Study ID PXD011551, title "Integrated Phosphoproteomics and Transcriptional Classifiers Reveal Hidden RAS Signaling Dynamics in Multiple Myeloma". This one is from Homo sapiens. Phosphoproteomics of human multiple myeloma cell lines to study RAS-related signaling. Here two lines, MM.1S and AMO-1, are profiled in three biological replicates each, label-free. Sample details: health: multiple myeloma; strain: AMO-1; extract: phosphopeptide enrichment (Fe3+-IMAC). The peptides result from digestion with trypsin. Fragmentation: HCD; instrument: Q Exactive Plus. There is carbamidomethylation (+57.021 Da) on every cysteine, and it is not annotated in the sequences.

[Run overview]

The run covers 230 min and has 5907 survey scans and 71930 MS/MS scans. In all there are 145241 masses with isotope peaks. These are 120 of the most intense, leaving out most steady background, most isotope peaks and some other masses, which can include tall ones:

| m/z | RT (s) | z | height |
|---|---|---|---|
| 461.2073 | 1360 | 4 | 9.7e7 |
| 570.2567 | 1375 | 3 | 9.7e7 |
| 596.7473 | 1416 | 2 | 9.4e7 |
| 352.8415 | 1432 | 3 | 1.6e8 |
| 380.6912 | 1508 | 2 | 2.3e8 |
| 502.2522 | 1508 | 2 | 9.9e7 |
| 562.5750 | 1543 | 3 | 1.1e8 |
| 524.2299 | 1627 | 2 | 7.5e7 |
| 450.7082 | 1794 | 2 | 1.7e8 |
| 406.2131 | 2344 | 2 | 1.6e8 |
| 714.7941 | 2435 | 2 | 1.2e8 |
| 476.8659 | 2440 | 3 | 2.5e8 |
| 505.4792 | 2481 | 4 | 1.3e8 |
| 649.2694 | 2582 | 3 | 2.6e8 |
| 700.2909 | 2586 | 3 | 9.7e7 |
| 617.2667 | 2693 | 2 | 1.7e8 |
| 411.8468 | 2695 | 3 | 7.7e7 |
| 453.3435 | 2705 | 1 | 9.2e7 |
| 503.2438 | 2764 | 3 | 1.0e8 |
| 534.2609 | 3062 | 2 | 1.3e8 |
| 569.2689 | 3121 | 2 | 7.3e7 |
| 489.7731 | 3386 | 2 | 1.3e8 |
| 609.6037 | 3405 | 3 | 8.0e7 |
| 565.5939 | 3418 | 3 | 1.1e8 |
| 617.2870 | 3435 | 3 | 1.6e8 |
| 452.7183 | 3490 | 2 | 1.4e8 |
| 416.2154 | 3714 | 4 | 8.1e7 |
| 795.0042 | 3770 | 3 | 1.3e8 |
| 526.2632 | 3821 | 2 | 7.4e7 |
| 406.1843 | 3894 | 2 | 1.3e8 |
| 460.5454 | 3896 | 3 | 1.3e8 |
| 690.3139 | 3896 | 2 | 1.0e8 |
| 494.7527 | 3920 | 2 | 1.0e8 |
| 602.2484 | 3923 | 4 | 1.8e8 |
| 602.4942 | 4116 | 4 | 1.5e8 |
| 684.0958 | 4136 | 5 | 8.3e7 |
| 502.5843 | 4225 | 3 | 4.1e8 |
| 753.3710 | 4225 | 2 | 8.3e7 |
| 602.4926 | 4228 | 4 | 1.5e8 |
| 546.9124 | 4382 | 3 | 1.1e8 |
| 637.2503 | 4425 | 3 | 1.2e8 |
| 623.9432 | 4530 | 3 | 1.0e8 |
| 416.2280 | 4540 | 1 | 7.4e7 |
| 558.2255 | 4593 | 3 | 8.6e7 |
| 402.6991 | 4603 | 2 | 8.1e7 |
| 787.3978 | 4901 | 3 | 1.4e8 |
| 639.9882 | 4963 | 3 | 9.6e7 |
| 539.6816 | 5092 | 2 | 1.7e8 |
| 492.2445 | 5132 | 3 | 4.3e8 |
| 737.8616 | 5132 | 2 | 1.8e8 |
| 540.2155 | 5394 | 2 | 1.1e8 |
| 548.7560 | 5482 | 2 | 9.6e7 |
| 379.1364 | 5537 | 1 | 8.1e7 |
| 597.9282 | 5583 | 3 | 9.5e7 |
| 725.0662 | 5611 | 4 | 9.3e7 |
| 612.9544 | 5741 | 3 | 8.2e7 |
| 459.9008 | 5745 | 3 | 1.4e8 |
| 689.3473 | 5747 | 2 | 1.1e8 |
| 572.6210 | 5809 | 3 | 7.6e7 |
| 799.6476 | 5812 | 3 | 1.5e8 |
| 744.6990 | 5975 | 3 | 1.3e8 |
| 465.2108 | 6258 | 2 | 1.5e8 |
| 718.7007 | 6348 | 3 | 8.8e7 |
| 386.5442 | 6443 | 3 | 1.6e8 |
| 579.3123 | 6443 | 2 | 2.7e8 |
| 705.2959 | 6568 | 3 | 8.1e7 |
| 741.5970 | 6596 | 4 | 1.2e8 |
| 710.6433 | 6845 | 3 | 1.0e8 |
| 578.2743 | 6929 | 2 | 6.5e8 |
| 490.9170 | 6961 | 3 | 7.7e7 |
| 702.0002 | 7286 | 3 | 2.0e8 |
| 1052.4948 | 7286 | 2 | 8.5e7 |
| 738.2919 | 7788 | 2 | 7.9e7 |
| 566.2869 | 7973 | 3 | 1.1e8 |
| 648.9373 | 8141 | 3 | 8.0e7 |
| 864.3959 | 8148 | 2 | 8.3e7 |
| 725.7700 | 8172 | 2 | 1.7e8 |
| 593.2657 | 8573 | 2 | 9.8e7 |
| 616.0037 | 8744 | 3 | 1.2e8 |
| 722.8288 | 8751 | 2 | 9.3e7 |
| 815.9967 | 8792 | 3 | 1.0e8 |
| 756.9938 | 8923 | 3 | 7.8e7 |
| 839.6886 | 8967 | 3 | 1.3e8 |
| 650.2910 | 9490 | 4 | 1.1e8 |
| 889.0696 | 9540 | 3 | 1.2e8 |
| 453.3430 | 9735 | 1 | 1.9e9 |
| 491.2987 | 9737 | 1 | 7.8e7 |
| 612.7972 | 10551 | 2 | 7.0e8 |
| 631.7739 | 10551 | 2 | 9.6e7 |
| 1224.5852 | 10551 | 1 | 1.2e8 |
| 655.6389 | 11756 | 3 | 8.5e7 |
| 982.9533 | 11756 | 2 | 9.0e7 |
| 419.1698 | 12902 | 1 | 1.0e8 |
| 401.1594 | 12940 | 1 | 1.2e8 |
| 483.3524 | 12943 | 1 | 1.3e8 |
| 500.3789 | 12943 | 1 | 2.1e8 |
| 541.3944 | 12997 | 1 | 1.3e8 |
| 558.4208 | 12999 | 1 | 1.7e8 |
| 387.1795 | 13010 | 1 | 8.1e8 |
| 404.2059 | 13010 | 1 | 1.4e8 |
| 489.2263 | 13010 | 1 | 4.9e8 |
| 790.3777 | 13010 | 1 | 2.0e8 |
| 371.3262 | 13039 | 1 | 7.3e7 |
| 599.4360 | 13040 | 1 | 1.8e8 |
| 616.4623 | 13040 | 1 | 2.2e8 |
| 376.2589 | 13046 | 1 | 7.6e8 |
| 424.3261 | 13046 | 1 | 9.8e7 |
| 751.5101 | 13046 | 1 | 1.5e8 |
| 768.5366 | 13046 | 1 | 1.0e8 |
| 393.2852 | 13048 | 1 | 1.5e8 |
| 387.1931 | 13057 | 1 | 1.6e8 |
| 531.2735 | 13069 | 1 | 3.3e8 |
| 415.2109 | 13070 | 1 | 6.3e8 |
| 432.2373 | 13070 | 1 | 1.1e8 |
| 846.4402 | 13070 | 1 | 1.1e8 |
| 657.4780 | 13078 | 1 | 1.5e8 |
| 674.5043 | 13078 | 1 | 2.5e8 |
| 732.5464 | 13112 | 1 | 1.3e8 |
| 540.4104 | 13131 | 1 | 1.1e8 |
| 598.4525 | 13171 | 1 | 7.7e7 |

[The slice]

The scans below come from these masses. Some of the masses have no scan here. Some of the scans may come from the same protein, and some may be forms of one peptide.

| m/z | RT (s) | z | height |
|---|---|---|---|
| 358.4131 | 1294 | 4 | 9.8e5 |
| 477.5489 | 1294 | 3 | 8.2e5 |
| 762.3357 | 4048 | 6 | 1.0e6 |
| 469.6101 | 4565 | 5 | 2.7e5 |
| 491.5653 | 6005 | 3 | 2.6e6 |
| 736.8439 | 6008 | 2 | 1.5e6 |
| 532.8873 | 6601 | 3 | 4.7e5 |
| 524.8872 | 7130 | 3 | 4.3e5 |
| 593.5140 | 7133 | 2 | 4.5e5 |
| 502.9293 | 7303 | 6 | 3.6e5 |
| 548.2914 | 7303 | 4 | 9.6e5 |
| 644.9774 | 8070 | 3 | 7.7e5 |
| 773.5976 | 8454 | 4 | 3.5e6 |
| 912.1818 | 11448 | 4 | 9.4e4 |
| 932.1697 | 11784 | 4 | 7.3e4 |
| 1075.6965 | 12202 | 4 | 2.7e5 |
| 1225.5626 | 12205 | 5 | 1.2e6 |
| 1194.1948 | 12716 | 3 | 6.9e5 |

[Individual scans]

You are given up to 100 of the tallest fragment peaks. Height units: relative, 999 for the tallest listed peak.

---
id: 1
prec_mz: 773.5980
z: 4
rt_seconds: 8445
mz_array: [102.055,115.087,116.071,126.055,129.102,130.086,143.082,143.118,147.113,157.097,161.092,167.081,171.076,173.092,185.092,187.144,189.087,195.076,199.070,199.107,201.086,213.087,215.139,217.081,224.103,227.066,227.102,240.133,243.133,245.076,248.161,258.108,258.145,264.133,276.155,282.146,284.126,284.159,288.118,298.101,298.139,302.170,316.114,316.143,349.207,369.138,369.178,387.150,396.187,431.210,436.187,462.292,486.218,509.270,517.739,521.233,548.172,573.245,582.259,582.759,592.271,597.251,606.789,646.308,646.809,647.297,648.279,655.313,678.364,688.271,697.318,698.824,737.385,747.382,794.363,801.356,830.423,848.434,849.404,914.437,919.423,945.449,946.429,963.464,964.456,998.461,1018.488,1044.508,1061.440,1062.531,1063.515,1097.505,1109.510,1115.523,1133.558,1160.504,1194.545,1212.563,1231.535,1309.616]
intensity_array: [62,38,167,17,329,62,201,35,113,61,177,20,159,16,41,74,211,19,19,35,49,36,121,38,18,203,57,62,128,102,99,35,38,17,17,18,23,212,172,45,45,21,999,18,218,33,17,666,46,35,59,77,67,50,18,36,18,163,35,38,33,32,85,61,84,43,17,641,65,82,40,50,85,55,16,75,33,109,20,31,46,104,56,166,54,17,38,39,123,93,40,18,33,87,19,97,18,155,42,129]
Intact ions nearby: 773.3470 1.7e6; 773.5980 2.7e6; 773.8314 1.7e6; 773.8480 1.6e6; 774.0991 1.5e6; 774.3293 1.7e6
Fragment ions: no ion series assigned
Best match: no peptide assigned

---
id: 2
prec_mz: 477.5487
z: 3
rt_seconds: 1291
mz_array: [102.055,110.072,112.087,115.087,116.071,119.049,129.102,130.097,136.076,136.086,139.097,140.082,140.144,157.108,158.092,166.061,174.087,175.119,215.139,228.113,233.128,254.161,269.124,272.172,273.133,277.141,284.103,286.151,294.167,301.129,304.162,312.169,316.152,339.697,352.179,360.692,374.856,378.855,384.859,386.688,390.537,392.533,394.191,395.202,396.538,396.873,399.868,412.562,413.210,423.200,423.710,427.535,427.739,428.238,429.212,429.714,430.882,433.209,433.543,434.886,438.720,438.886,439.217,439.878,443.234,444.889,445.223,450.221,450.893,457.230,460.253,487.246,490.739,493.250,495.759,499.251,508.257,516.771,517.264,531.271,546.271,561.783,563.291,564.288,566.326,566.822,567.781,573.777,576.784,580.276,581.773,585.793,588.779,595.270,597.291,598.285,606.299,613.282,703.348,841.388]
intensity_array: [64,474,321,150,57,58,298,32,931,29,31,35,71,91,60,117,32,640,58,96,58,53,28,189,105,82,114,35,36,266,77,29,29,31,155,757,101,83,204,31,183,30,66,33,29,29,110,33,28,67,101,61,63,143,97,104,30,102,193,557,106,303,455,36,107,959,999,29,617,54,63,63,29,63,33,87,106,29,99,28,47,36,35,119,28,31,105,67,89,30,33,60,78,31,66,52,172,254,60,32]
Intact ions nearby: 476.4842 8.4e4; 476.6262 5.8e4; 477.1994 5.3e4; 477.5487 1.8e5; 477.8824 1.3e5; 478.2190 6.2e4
Fragment ions: y1 at 175.119, y2 at 304.162, y4^2+ at 312.169, y5^2+ at 360.692, b2 at 301.129, b3 at 457.230, y1-H2O at 157.108, y1-NH3 at 158.092, y2-H2O at 286.151, y3-NH3 at 443.234, y4-NH3 at 606.299, y5-NH3 at 703.348, y5-NH3^2+ at 352.179, y6-H3PO4^2+ at 395.202, y7-H3PO4^2+ at 438.720, y8-H3PO4^2+ at 516.771, b3-H2O at 439.217, b5-H3PO4 at 613.282, a2 at 273.133, precursor-H3PO4^3+ at 444.889, internal-HR at 294.167, immonium E at 102.055, immonium H at 110.072, immonium R-NH3 at 112.087, immonium Y at 136.076, precursor-H3PO4^3+ 13C at 445.223
Best match: YHRSS[Phospho]PYRER [fairly high, 90%]; or YHRS[Phospho]SPYRER [very low, 10%]
The peaks do not settle the modification site.

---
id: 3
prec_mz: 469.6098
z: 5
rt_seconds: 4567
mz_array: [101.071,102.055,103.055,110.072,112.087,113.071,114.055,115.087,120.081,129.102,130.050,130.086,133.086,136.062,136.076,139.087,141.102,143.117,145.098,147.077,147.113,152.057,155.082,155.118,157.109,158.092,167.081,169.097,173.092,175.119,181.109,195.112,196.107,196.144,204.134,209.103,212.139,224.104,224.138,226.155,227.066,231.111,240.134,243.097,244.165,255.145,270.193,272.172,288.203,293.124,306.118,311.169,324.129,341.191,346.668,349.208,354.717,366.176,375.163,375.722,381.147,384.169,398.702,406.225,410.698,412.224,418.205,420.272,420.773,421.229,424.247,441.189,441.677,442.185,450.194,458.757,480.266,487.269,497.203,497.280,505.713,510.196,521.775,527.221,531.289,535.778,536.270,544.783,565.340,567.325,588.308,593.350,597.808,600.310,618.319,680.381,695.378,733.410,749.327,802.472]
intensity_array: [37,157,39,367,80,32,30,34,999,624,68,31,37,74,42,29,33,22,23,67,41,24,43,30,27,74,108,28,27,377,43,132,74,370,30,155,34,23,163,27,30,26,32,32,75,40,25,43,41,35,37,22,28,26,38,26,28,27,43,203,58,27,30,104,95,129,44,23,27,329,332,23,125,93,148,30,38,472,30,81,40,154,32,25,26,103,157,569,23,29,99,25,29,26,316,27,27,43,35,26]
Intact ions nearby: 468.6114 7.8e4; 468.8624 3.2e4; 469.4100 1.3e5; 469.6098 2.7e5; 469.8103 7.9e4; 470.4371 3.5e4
Fragment ions: y1 at 175.119, y2 at 272.172, y4 at 497.280, y6^2+ at 375.722, y7^2+ at 424.247, b2 at 209.103, b3 at 324.129, b4 at 381.147, b5 at 510.196, b7^2+ at 384.169, b8^2+ at 441.677, b9^2+ at 505.713, y1-H2O at 157.109, y1-NH3 at 158.092, y2-NH3 at 255.145, y6-NH3 at 733.410, y8-H3PO4^2+ at 458.757, y9-H3PO4^2+ at 487.269, y10-H3PO4^2+ at 544.783, y11-H3PO4^2+ at 618.319, b3-H2O at 306.118, b7-H2O at 749.327, b7-H2O^2+ at 375.163, b9-NH3^2+ at 497.203, a2 at 181.109, internal-PP at 195.112, immonium Q at 101.071, immonium E at 102.055, immonium H at 110.072, immonium R-NH3 at 112.087, immonium F at 120.081
Best match: HADGEKEDQFN[Deamidated]GS[Phospho]PPRPQPR with an M+1 precursor [fairly high, 90%]

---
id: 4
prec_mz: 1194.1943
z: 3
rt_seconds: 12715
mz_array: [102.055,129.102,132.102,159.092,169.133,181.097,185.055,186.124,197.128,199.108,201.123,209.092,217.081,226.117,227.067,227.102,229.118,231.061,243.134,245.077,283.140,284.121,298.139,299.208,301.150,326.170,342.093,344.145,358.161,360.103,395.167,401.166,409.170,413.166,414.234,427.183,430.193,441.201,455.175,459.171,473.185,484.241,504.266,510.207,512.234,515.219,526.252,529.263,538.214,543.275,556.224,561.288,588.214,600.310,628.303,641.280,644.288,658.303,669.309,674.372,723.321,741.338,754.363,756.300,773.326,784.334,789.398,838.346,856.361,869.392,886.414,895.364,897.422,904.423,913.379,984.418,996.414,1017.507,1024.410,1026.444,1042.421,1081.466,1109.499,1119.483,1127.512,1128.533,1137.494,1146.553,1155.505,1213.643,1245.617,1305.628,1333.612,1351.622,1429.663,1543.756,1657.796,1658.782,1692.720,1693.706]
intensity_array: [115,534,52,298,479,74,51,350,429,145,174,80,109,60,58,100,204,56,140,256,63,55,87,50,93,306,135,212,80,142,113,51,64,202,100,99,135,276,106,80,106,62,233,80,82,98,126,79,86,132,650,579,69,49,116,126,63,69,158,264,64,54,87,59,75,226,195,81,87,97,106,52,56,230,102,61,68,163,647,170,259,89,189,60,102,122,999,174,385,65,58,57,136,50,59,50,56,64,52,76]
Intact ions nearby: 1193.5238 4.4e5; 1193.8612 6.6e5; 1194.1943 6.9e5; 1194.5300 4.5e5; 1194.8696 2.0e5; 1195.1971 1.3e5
Fragment ions: y1 at 132.102, y4 at 504.266, y5 at 561.288, y6 at 674.372, y7 at 789.398, y8 at 904.423, y9 at 1017.507, y10 at 1146.553, y11 at 1245.617, b2 at 227.102, b6 at 741.338, b7 at 856.361, b8 at 913.379, b9 at 1042.421, b10 at 1155.505, b12 at 1351.622, y2-H2O at 243.134, y3-H2O at 358.161, y5-H2O at 543.275, y8-H2O at 886.414, y10-H2O at 1128.533, y13-H3PO4 at 1429.663, y15-H3PO4 at 1657.796, b2-H2O at 209.092, b3-H2O at 395.167, b6-H2O at 723.321, b7-H2O at 838.346, b8-H2O at 895.364, b9-H2O at 1024.410, b10-H2O at 1137.494, b15-H2O at 1692.720, b15-NH3 at 1693.706, a1 at 102.055, a2 at 199.108, a10 at 1127.512, internal-PV-CO at 169.133, internal-GK at 186.124, internal-PV at 197.128, internal-VE-CO at 201.123, internal-ED-CO at 217.081, internal-ED-H2O at 227.067, internal-VE at 229.118, internal-DD at 231.061, internal-ED at 245.077, internal-LGK at 299.208, internal-GKD at 301.150, internal-PVE at 326.170, internal-EDD-H2O at 342.093, internal-VED at 344.145, internal-EDD at 360.103, internal-DDLG at 401.166, internal-DLGK at 414.234, internal-GKDE at 430.193, internal-PVED at 441.201, internal-VEDD at 459.171, internal-EDDI at 473.185, internal-PVEDD at 556.224, internal-PVEDDI at 669.309, immonium W at 159.092
Best match: EPWDGRDGELPVEDDIDLS[Phospho]DVELDDLGKDEL with an M+2 precursor [high, 99%]

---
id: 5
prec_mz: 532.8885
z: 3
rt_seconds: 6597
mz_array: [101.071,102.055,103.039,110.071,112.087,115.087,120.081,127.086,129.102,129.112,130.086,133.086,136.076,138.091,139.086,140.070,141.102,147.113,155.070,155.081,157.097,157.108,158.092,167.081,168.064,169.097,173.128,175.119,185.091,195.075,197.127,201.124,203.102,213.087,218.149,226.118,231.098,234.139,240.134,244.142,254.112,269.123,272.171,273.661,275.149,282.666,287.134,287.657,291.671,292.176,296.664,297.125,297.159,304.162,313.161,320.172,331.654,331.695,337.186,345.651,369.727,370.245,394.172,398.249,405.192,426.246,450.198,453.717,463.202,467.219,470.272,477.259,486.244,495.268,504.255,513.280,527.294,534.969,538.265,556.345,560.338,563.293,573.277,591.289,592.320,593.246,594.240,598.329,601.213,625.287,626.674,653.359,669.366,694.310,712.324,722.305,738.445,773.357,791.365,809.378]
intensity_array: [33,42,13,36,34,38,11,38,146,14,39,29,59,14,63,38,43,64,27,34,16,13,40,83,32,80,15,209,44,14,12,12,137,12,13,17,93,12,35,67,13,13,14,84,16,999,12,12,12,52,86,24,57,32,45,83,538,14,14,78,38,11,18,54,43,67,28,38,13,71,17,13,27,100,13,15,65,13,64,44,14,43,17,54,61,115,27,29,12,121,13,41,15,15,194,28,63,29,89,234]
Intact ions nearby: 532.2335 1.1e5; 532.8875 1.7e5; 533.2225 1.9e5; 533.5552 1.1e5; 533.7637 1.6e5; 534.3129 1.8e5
Fragment ions: y1 at 175.119, y2 at 304.162, y3 at 467.219, y4 at 538.265, y5 at 625.287, y6 at 712.324, y7 at 809.378, y7^2+ at 405.192, y8^2+ at 453.717, b2 at 244.142, y1-H2O at 157.108, y1-NH3 at 158.092, y2-NH3 at 287.134, y3-NH3 at 450.198, y6-H2O at 694.310, y7-H2O at 791.365, b3-H3PO4 at 313.161, b4-H3PO4 at 426.246, b5-H3PO4 at 593.246, b5-H3PO4^2+ at 297.125, b6-H3PO4^2+ at 345.651, b7-H3PO4^2+ at 394.172, a1 at 129.112, immonium E at 102.055, immonium R-NH3 at 112.087, immonium Y at 136.076
Best match: RSS[Phospho]LS[Phospho]PPSSAYER [fairly high, 85%]; or RS[Phospho]SLS[Phospho]PPSSAYER [very low, 15%]
The peaks do not settle the modification site.

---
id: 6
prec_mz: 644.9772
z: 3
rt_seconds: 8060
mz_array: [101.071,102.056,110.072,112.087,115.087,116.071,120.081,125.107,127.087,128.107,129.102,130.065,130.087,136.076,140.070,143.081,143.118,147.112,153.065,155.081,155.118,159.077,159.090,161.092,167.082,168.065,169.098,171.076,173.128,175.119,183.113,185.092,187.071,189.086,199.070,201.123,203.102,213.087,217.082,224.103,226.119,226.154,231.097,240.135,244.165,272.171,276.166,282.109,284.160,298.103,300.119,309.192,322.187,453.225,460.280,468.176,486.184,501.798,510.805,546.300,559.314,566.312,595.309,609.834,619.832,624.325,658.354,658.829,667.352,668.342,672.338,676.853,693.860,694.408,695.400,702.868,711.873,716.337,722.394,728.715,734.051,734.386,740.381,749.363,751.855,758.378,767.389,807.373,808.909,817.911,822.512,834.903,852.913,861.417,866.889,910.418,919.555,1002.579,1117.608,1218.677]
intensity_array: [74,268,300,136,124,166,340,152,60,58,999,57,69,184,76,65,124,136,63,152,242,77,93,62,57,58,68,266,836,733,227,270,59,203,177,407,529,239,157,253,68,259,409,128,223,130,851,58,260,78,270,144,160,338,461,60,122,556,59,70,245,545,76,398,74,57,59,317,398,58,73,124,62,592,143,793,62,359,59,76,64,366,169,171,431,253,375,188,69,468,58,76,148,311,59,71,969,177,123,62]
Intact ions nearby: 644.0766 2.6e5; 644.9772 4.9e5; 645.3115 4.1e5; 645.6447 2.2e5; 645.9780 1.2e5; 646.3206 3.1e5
Fragment ions: y1 at 175.119, y2 at 322.187, y3 at 453.225, y4 at 566.312, y5 at 694.408, y7 at 919.555, y7^2+ at 460.280, y10^2+ at 658.829, y11^2+ at 716.337, y12^2+ at 751.855, y15^2+ at 910.418, b2 at 201.123, y8-H3PO4^2+ at 501.798, y9-H3PO4 at 1117.608, y9-H3PO4^2+ at 559.314, y10-H3PO4 at 1218.677, y10-H3PO4^2+ at 609.834, y11-H3PO4^2+ at 667.352, y12-H3PO4^2+ at 702.868, y13-H3PO4^2+ at 767.389, y13-H2O^2+ at 807.373, y14-H3PO4^2+ at 817.911, b2-H2O at 183.113, b3-H2O at 284.160, a2 at 173.128, internal-AD-CO at 159.077, internal-ST-CO at 161.092, internal-ST-H2O at 171.076, internal-AD at 187.071, internal-ST at 189.086, internal-DT-H2O at 199.070, internal-TE-CO at 203.102, internal-TE-H2O at 213.087, internal-DT at 217.082, internal-PK at 226.154, internal-TE at 231.097, immonium E at 102.056, immonium R-NH3 at 112.087, immonium F at 120.081
Best match: LSTEADTDT[Phospho]PKKLMFR [high, 99%]

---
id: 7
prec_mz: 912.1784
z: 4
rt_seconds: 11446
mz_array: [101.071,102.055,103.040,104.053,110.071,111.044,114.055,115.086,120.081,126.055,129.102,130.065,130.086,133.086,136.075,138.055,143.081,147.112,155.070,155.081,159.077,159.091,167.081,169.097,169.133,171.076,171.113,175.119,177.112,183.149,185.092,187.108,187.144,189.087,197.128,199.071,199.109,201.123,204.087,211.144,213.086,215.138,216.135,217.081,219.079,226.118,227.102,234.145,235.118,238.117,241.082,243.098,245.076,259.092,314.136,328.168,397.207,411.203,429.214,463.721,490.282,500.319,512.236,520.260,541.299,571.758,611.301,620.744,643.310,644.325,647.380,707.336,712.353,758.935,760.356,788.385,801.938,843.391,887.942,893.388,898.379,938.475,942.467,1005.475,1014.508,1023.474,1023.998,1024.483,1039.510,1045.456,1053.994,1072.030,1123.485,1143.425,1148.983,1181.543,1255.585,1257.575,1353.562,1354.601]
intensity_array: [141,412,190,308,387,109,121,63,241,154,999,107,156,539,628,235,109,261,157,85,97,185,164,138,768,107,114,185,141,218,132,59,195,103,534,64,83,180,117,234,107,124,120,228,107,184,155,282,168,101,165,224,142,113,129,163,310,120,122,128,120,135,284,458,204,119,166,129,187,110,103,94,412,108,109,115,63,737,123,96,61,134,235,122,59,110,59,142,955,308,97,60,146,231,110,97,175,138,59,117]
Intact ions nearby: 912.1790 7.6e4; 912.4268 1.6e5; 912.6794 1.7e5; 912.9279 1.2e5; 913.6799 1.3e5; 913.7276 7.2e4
Fragment ions: y1 at 147.112, y2 at 234.145, y3 at 397.207, y3^2+ at 199.109, y4 at 512.236, y5 at 611.301, y6 at 712.353, y7 at 843.391, y8 at 942.467, y9 at 1039.510, y9^2+ at 520.260, y11 at 1257.575, y17^2+ at 1005.475, y18^2+ at 1053.994, b2 at 217.081, b9 at 1143.425, b10^2+ at 620.744, b11 at 1353.562, y1-H2O at 129.102, y1-NH3 at 130.086, y2-H2O at 216.135, b2-H2O at 199.071, b9-H3PO4 at 1045.456, b10-H3PO4^2+ at 571.758, b11-H3PO4 at 1255.585, b18-H3PO4^2+ at 1023.998, a2 at 189.087, internal-MPV at 328.168, internal-PVMT at 429.214, internal-PVMTVD at 643.310, internal-PFRETE at 760.356, immonium Q at 101.071, immonium E at 102.055, immonium M at 104.053, immonium H at 110.071, immonium F at 120.081, immonium Y at 136.075
Best match: SES[Phospho]PFRETEPLVSPHQDKLMSMPVMTVDYSK [medium, 70%]; or SESPFRET[Phospho]EPLVSPHQDKLMSMPVMTVDYSK [very low, 15%]
The peaks do not settle the modification site.

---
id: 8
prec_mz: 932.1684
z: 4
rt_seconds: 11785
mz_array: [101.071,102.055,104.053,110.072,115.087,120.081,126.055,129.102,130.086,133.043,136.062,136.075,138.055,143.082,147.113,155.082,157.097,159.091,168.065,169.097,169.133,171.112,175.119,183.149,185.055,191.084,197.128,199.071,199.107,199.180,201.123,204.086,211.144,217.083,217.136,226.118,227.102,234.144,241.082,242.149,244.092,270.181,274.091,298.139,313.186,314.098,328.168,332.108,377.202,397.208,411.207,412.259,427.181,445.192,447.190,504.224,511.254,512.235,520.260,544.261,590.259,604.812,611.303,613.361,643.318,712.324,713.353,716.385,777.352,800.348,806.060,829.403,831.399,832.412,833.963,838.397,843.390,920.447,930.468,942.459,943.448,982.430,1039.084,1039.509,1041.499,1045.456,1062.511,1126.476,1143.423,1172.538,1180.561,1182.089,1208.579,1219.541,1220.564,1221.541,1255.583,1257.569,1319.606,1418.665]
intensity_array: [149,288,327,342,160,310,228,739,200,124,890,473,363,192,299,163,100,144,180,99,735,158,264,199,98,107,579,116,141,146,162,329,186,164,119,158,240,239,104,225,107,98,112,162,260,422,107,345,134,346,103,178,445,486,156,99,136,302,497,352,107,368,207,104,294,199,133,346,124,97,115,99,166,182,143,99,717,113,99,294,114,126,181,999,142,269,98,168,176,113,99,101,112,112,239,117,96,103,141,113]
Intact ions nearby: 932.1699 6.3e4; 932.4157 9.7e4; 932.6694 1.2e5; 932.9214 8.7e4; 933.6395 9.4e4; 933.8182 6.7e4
Fragment ions: y1 at 147.113, y2 at 234.144, y3 at 397.208, y3^2+ at 199.107, y4 at 512.235, y5 at 611.303, y7 at 843.390, y8 at 942.459, y9 at 1039.509, y9^2+ at 520.260, b2 at 217.083, y1-H2O at 129.102, y1-NH3 at 130.086, y9-H2O^2+ at 511.254, b2-H2O at 199.071, b9-H3PO4 at 1045.456, b11-H3PO4 at 1255.583, internal-MPV at 328.168, internal-MTVD at 447.190, immonium Q at 101.071, immonium E at 102.055, immonium M at 104.053, immonium H at 110.072, immonium F at 120.081, immonium Y at 136.075
Best match: SES[Phospho]PFRETEPLVS[Phospho]PHQDKLMSMPVMTVDYSK [medium, 70%]; or SESPFRET[Phospho]EPLVS[Phospho]PHQDKLMSMPVMTVDYSK [very low, 15%]
The peaks do not settle the modification site.

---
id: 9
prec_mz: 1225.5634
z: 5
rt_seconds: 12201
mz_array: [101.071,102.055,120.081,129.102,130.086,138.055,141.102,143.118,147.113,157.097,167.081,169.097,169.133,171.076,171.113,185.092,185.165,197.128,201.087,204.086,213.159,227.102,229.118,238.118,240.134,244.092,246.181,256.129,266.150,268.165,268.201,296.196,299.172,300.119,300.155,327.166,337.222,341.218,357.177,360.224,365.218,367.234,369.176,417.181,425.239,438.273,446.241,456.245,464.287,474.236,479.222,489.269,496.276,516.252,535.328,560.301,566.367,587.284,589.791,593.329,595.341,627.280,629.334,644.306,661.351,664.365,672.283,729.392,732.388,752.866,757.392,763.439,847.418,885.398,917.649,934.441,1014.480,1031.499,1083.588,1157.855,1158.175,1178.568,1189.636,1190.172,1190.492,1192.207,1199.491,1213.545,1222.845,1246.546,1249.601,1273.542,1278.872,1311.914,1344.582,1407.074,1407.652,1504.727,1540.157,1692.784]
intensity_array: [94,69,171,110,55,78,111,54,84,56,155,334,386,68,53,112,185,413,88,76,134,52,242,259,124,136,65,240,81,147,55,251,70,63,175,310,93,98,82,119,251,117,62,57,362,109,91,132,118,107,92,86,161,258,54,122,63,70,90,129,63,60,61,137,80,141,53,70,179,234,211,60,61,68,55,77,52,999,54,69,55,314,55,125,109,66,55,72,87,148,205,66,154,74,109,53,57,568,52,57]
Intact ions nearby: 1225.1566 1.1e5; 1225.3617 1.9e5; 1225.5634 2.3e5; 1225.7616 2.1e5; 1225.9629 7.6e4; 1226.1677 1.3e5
Fragment ions: no ion series assigned
Best match: no reliable match

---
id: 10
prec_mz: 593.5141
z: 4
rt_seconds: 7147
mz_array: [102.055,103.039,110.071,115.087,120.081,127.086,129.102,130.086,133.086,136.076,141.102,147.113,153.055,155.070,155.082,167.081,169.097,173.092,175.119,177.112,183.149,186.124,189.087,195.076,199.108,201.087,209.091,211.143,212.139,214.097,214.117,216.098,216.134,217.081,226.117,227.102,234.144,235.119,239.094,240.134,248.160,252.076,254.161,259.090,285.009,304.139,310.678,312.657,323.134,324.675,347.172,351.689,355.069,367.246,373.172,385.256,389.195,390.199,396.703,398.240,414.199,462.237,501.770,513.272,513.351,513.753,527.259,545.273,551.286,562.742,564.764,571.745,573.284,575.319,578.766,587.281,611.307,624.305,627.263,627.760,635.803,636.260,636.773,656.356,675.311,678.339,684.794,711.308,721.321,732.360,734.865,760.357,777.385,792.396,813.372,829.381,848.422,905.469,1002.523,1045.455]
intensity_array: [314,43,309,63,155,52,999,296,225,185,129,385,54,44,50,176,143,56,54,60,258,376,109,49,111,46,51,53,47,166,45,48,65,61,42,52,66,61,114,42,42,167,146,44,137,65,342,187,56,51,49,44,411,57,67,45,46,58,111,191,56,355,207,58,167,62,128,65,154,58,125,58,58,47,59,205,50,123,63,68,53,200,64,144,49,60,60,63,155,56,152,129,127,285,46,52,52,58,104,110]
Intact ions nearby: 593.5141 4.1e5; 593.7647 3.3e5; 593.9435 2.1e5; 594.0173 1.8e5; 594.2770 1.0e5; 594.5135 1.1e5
Fragment ions: y1 at 147.113, y3 at 390.199, y4 at 527.259, y5 at 624.305, y5^2+ at 312.657, b2 at 216.134, b3^2+ at 173.092, b9^2+ at 571.745, b10^2+ at 636.260, b11^2+ at 684.794, y1-H2O at 129.102, y1-NH3 at 130.086, y3-NH3 at 373.172, y6-H3PO4^2+ at 347.172, y7-H3PO4 at 792.396, y7-H3PO4^2+ at 396.703, y9-H3PO4 at 1002.523, y9-H3PO4^2+ at 501.770, y12-H2O^2+ at 721.321, b2-NH3 at 199.108, b4-H3PO4 at 414.199, b9-H2O^2+ at 562.742, b10-H3PO4^2+ at 587.281, b10-H2O^2+ at 627.263, b10-NH3^2+ at 627.760, b11-H3PO4^2+ at 635.803, internal-PFRETE at 760.357, immonium E at 102.055, immonium H at 110.071, immonium F at 120.081
Best match: KSES[Phospho]PFRETEPLVS[Phospho]PHQDK [medium, 80%]; or KSESPFRET[Phospho]EPLVS[Phospho]PHQDK [very low, 15%]
The peaks do not settle the modification site.

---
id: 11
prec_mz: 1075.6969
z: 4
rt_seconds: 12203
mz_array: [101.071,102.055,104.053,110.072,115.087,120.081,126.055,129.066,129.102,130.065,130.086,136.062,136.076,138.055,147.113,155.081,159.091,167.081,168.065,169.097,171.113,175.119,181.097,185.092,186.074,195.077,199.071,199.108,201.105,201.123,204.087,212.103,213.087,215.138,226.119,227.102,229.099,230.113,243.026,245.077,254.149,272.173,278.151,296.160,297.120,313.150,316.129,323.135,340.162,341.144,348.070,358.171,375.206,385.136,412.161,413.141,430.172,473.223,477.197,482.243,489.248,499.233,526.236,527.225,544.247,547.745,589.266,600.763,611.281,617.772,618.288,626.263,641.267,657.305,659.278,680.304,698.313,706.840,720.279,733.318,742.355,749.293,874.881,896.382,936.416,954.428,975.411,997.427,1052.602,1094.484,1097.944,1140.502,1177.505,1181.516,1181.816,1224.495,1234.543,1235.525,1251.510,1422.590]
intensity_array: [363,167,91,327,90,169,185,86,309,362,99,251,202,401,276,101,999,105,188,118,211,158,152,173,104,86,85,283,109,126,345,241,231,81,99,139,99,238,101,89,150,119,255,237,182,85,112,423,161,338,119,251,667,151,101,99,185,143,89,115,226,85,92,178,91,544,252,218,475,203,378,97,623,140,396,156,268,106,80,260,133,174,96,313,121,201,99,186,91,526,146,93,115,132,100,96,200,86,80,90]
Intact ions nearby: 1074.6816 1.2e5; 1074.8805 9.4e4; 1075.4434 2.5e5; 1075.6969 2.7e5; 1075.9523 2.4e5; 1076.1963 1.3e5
Fragment ions: y1 at 147.113, y2 at 278.151, y3 at 375.206, y4 at 489.248, y5 at 618.288, y6 at 733.318, y7 at 896.382, y8 at 997.427, y9 at 1094.484, y9^2+ at 547.745, b2 at 230.113, b3 at 358.171, b4 at 544.247, b5 at 659.278, b8 at 954.428, b9 at 1140.502, y1-H2O at 129.102, y1-NH3 at 130.086, y10-H3PO4^2+ at 589.266, y11-H3PO4 at 1234.543, y11-H3PO4^2+ at 617.772, y26-H3PO4^2+ at 1422.590, b2-H2O at 212.103, b2-NH3 at 213.087, b3-H2O at 340.162, b3-NH3 at 341.144, b4-H2O at 526.236, b4-NH3 at 527.225, b5-H2O at 641.267, b8-H2O at 936.416, a1 at 101.071, internal-PG at 155.081, internal-SP-H2O at 167.081, internal-LG at 171.113, internal-PT-H2O at 181.097, internal-SP at 185.092, internal-PT at 199.108, internal-PM-CO at 201.105, internal-SL at 201.123, internal-PM at 229.099, internal-DE at 245.077, internal-PPT at 296.160, internal-WE at 316.129, internal-PGDD at 385.136, internal-QWD at 430.172, internal-PTYD at 477.197, internal-PPTW at 482.243, internal-PPTWE at 611.281, internal-PPTWES at 698.313, internal-PTYDEN at 720.279, immonium E at 102.055, immonium M at 104.053, immonium H at 110.072, immonium Y at 136.076, immonium W at 159.091
Best match: QTQWDPPTWESPGDDASLEHEAEMDLGT[Phospho]PTYDENPMK with an M+2 precursor [fairly high, 95%]

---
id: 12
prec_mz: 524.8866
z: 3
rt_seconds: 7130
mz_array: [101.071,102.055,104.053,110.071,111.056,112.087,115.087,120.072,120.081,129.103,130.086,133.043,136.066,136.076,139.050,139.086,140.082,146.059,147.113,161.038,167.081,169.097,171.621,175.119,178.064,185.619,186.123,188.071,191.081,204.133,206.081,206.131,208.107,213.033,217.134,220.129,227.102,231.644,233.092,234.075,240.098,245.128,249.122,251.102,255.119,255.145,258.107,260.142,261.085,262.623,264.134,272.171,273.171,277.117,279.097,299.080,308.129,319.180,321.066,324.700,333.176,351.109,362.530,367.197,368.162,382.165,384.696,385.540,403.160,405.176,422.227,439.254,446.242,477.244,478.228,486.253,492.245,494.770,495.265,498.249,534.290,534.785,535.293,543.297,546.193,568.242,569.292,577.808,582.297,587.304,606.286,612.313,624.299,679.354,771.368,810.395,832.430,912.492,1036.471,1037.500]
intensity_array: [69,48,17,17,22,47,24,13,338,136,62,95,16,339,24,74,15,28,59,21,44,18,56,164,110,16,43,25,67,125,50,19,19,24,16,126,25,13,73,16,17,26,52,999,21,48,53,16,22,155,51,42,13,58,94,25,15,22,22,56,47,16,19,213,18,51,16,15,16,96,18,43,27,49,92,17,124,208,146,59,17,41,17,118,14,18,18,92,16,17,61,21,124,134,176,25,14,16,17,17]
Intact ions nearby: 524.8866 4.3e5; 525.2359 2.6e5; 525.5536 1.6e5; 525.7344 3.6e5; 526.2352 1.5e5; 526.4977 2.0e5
Fragment ions: y1 at 175.119, y5^2+ at 324.700, y7^2+ at 446.242, y8^2+ at 494.770, y9^2+ at 543.297, y9^3+ at 362.530, b2 at 321.066, y8-NH3^2+ at 486.253, y9-H2O^2+ at 534.290, y9-NH3^2+ at 534.785, y10-H3PO4^2+ at 577.808, a1 at 133.043, immonium E at 102.055, immonium R-NH3 at 112.087, immonium F at 120.081
Best match: CCS[Phospho]PPNELGFRR [high, 99%]

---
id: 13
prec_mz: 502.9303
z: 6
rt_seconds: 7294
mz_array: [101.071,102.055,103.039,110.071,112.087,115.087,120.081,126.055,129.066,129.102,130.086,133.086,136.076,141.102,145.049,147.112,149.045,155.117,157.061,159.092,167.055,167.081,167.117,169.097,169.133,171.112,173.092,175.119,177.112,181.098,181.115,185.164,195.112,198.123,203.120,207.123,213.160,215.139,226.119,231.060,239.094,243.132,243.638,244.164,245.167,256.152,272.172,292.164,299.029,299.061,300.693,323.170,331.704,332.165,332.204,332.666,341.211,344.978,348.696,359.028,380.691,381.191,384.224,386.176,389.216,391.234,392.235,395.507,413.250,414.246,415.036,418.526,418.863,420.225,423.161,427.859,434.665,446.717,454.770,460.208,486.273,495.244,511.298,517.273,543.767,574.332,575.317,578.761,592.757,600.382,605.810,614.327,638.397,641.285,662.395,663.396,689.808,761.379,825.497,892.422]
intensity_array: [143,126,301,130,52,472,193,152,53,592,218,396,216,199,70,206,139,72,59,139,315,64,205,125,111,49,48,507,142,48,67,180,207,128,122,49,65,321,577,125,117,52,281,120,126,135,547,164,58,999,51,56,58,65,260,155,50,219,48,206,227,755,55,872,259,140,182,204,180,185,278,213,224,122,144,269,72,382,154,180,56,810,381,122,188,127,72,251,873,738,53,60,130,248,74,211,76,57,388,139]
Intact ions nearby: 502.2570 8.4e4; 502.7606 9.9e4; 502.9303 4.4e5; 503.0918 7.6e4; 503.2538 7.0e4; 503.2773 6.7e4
Fragment ions: y1 at 175.119, y5 at 600.382, y5^2+ at 300.693, y7 at 825.497, y7^2+ at 413.250, y10^2+ at 574.332, b2 at 213.160, b10^2+ at 592.757, b10^3+ at 395.507, b11^2+ at 641.285, b11^3+ at 427.859, b12^2+ at 689.808, b12^3+ at 460.208, b8-H3PO4 at 892.422, b8-H3PO4^2+ at 446.717, b9-H3PO4^2+ at 495.244, b10-H3PO4^2+ at 543.767, a2 at 185.164, internal-PPP at 292.164, internal-PPQ at 323.170, internal-PPPP at 389.216, internal-PPPQ at 420.225, internal-PPPPP at 486.273, internal-PPPPQ at 517.273, internal-PPPPPQ at 614.327, immonium Q at 101.071, immonium H at 110.071, immonium R-NH3 at 112.087
Best match: VISHDRDS[Phospho]PPPPPPPPPPPQPQPSLKR with an M+2 precursor [medium, 75%]; or VIS[Phospho]HDRDSPPPPPPPPPPPQPQPSLKR with an M+2 precursor [very low, 15%]
The peaks do not settle the modification site.

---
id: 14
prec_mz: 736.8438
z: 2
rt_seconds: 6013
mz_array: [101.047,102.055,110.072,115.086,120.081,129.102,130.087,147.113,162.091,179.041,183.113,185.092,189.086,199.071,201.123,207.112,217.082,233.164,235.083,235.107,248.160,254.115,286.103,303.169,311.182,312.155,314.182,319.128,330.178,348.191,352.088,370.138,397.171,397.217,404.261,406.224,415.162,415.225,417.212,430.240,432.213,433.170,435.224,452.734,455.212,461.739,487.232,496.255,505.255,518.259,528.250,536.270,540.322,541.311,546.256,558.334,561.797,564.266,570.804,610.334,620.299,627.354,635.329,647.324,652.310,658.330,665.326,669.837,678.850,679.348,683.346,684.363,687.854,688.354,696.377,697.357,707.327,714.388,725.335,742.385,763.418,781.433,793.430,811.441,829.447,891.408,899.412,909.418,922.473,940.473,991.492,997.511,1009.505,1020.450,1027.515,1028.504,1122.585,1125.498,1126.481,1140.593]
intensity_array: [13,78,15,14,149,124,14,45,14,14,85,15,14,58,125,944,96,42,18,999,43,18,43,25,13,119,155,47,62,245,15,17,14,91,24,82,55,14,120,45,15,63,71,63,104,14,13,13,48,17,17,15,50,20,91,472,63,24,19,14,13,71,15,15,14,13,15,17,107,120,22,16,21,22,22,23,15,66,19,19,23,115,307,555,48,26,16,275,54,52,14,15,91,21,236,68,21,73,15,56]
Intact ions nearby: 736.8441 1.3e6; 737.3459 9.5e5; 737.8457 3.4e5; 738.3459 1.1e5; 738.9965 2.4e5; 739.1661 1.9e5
Fragment ions: y1 at 147.113, y2 at 248.160, y3 at 404.261, y5 at 558.334, y6 at 725.335, y8 at 909.418, y8^2+ at 455.212, y10 at 1125.498, b2 at 235.107, b3 at 348.191, b4 at 435.224, b5 at 564.266, y1-H2O at 129.102, y1-NH3 at 130.087, y5-H2O at 540.322, y5-NH3 at 541.311, y6-H3PO4 at 627.354, y6-H2O at 707.327, y6-H3PO4^2+ at 314.182, y7-H3PO4 at 714.388, y8-H3PO4 at 811.441, y8-H2O at 891.408, y8-H3PO4^2+ at 406.224, y9-H2O at 1020.450, y10-H3PO4 at 1027.515, y11-H3PO4 at 1140.593, y11-H3PO4^2+ at 570.804, b3-H2O at 330.178, b4-H2O at 417.212, b5-H2O at 546.256, a2 at 207.112, a5 at 536.270, precursor-H3PO4^2+ at 687.854, internal-LS-H2O at 183.113, internal-PS at 185.092, internal-SE-CO at 189.086, internal-SE-H2O at 199.071, internal-LS at 201.123, internal-SE at 217.082, internal-PGR at 311.182, internal-PSS[Phospho] at 352.088, immonium E at 102.055, immonium F at 120.081, precursor-H3PO4^2+ 13C at 688.354
Best match: SFLSEPSS[Phospho]PGRTK [high, 99%]

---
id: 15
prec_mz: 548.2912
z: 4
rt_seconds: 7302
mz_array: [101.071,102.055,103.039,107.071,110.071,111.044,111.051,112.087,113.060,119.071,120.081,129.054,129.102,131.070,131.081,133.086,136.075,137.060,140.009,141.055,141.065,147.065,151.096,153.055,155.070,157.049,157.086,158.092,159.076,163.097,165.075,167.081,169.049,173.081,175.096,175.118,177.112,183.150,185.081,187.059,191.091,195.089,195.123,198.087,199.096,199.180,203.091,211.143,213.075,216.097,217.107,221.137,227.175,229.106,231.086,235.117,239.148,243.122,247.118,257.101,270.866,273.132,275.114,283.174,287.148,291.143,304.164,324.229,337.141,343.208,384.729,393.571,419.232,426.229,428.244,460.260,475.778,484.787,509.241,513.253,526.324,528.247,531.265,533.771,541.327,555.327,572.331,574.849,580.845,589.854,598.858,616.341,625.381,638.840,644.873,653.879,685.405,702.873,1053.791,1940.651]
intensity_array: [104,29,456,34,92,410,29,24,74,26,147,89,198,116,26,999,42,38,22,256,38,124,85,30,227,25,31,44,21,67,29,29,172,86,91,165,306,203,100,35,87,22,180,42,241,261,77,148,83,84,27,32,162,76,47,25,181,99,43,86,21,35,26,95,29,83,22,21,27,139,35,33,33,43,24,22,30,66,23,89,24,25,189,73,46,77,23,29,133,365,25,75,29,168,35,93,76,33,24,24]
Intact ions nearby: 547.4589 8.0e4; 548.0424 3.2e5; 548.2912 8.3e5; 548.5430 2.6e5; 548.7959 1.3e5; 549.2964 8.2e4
Fragment ions: y1 at 175.118, y2 at 304.164, y3 at 460.260, y5 at 685.405, y5^2+ at 343.208, y8^2+ at 533.771, y10^2+ at 638.840, y10^3+ at 426.229, y12^2+ at 702.873, b2 at 227.175, y1-NH3 at 158.092, y6-H3PO4^2+ at 384.729, y7-H3PO4^2+ at 428.244, y8-H3PO4^2+ at 484.787, y9-H3PO4^2+ at 541.327, y10-H3PO4^2+ at 589.854, y12-H3PO4^2+ at 653.879, a2 at 199.180, immonium Q at 101.071, immonium E at 102.055, immonium R-NH3 at 112.087
Best match: LLASQGSQGAPLLST[Phospho]PKRER with an M+1 precursor [medium, 75%]; or LLASQGSQGAPLLS[Phospho]TPKRER with an M+1 precursor [very low, 25%]
The peaks do not settle the modification site.

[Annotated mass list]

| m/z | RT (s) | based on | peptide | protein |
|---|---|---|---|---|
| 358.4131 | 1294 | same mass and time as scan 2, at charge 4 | YHRSS[Phospho]PYRER (site uncertain) | SETD2 |
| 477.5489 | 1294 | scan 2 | YHRSS[Phospho]PYRER (site uncertain) | SETD2 |
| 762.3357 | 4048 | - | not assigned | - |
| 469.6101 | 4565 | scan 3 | HADGEKEDQFN[Deamidated]GS[Phospho]PPRPQPR with an M+1 precursor | VIRMA |
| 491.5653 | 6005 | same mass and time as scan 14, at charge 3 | SFLSEPSS[Phospho]PGRTK | VIRMA |
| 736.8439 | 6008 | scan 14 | SFLSEPSS[Phospho]PGRTK | VIRMA |
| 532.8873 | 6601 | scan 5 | RSS[Phospho]LS[Phospho]PPSSAYER (site uncertain) | SETD2 |
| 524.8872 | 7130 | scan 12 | CCS[Phospho]PPNELGFRR | SETD2 |
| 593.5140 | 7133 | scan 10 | KSES[Phospho]PFRETEPLVS[Phospho]PHQDK (site uncertain) | SETD2 |
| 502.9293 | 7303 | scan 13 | VISHDRDS[Phospho]PPPPPPPPPPPQPQPSLKR with an M+2 precursor (site uncertain) | VIRMA |
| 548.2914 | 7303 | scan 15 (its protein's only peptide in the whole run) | LLASQGSQGAPLLST[Phospho]PKRER with an M+1 precursor (site uncertain) | KIF22 (rests on one peptide) |
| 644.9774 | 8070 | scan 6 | LSTEADTDT[Phospho]PKKLMFR | SETD2 |
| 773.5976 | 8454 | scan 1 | not assigned | - |
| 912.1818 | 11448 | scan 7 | SES[Phospho]PFRETEPLVSPHQDKLMSMPVMTVDYSK (site uncertain) | SETD2 |
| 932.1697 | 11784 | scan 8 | SES[Phospho]PFRETEPLVS[Phospho]PHQDKLMSMPVMTVDYSK (site uncertain) | SETD2 |
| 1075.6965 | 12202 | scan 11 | QTQWDPPTWESPGDDASLEHEAEMDLGT[Phospho]PTYDENPMK with an M+2 precursor | SETD2 |
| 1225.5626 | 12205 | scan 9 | not assigned | - |
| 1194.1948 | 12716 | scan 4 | EPWDGRDGELPVEDDIDLS[Phospho]DVELDDLGKDEL with an M+2 precursor | PDIA6 |

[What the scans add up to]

- Scans 2, 5, 6, 7, 8, 10, 11 and 12: 7 peptides of Histone-lysine N-methyltransferase SETD2 (SETD2, Q9BYW2). These scans cover residues 434-443, 530-541, 741-772, 1864-1879, 2078-2090 and 2414-2450 of its 2564 residues.
- Scans 3, 13 and 14: 3 peptides of Protein virilizer homolog (VIRMA, Q69YN4). These scans cover residues 131-157, 161-180 and 1572-1584 of its 1812 residues.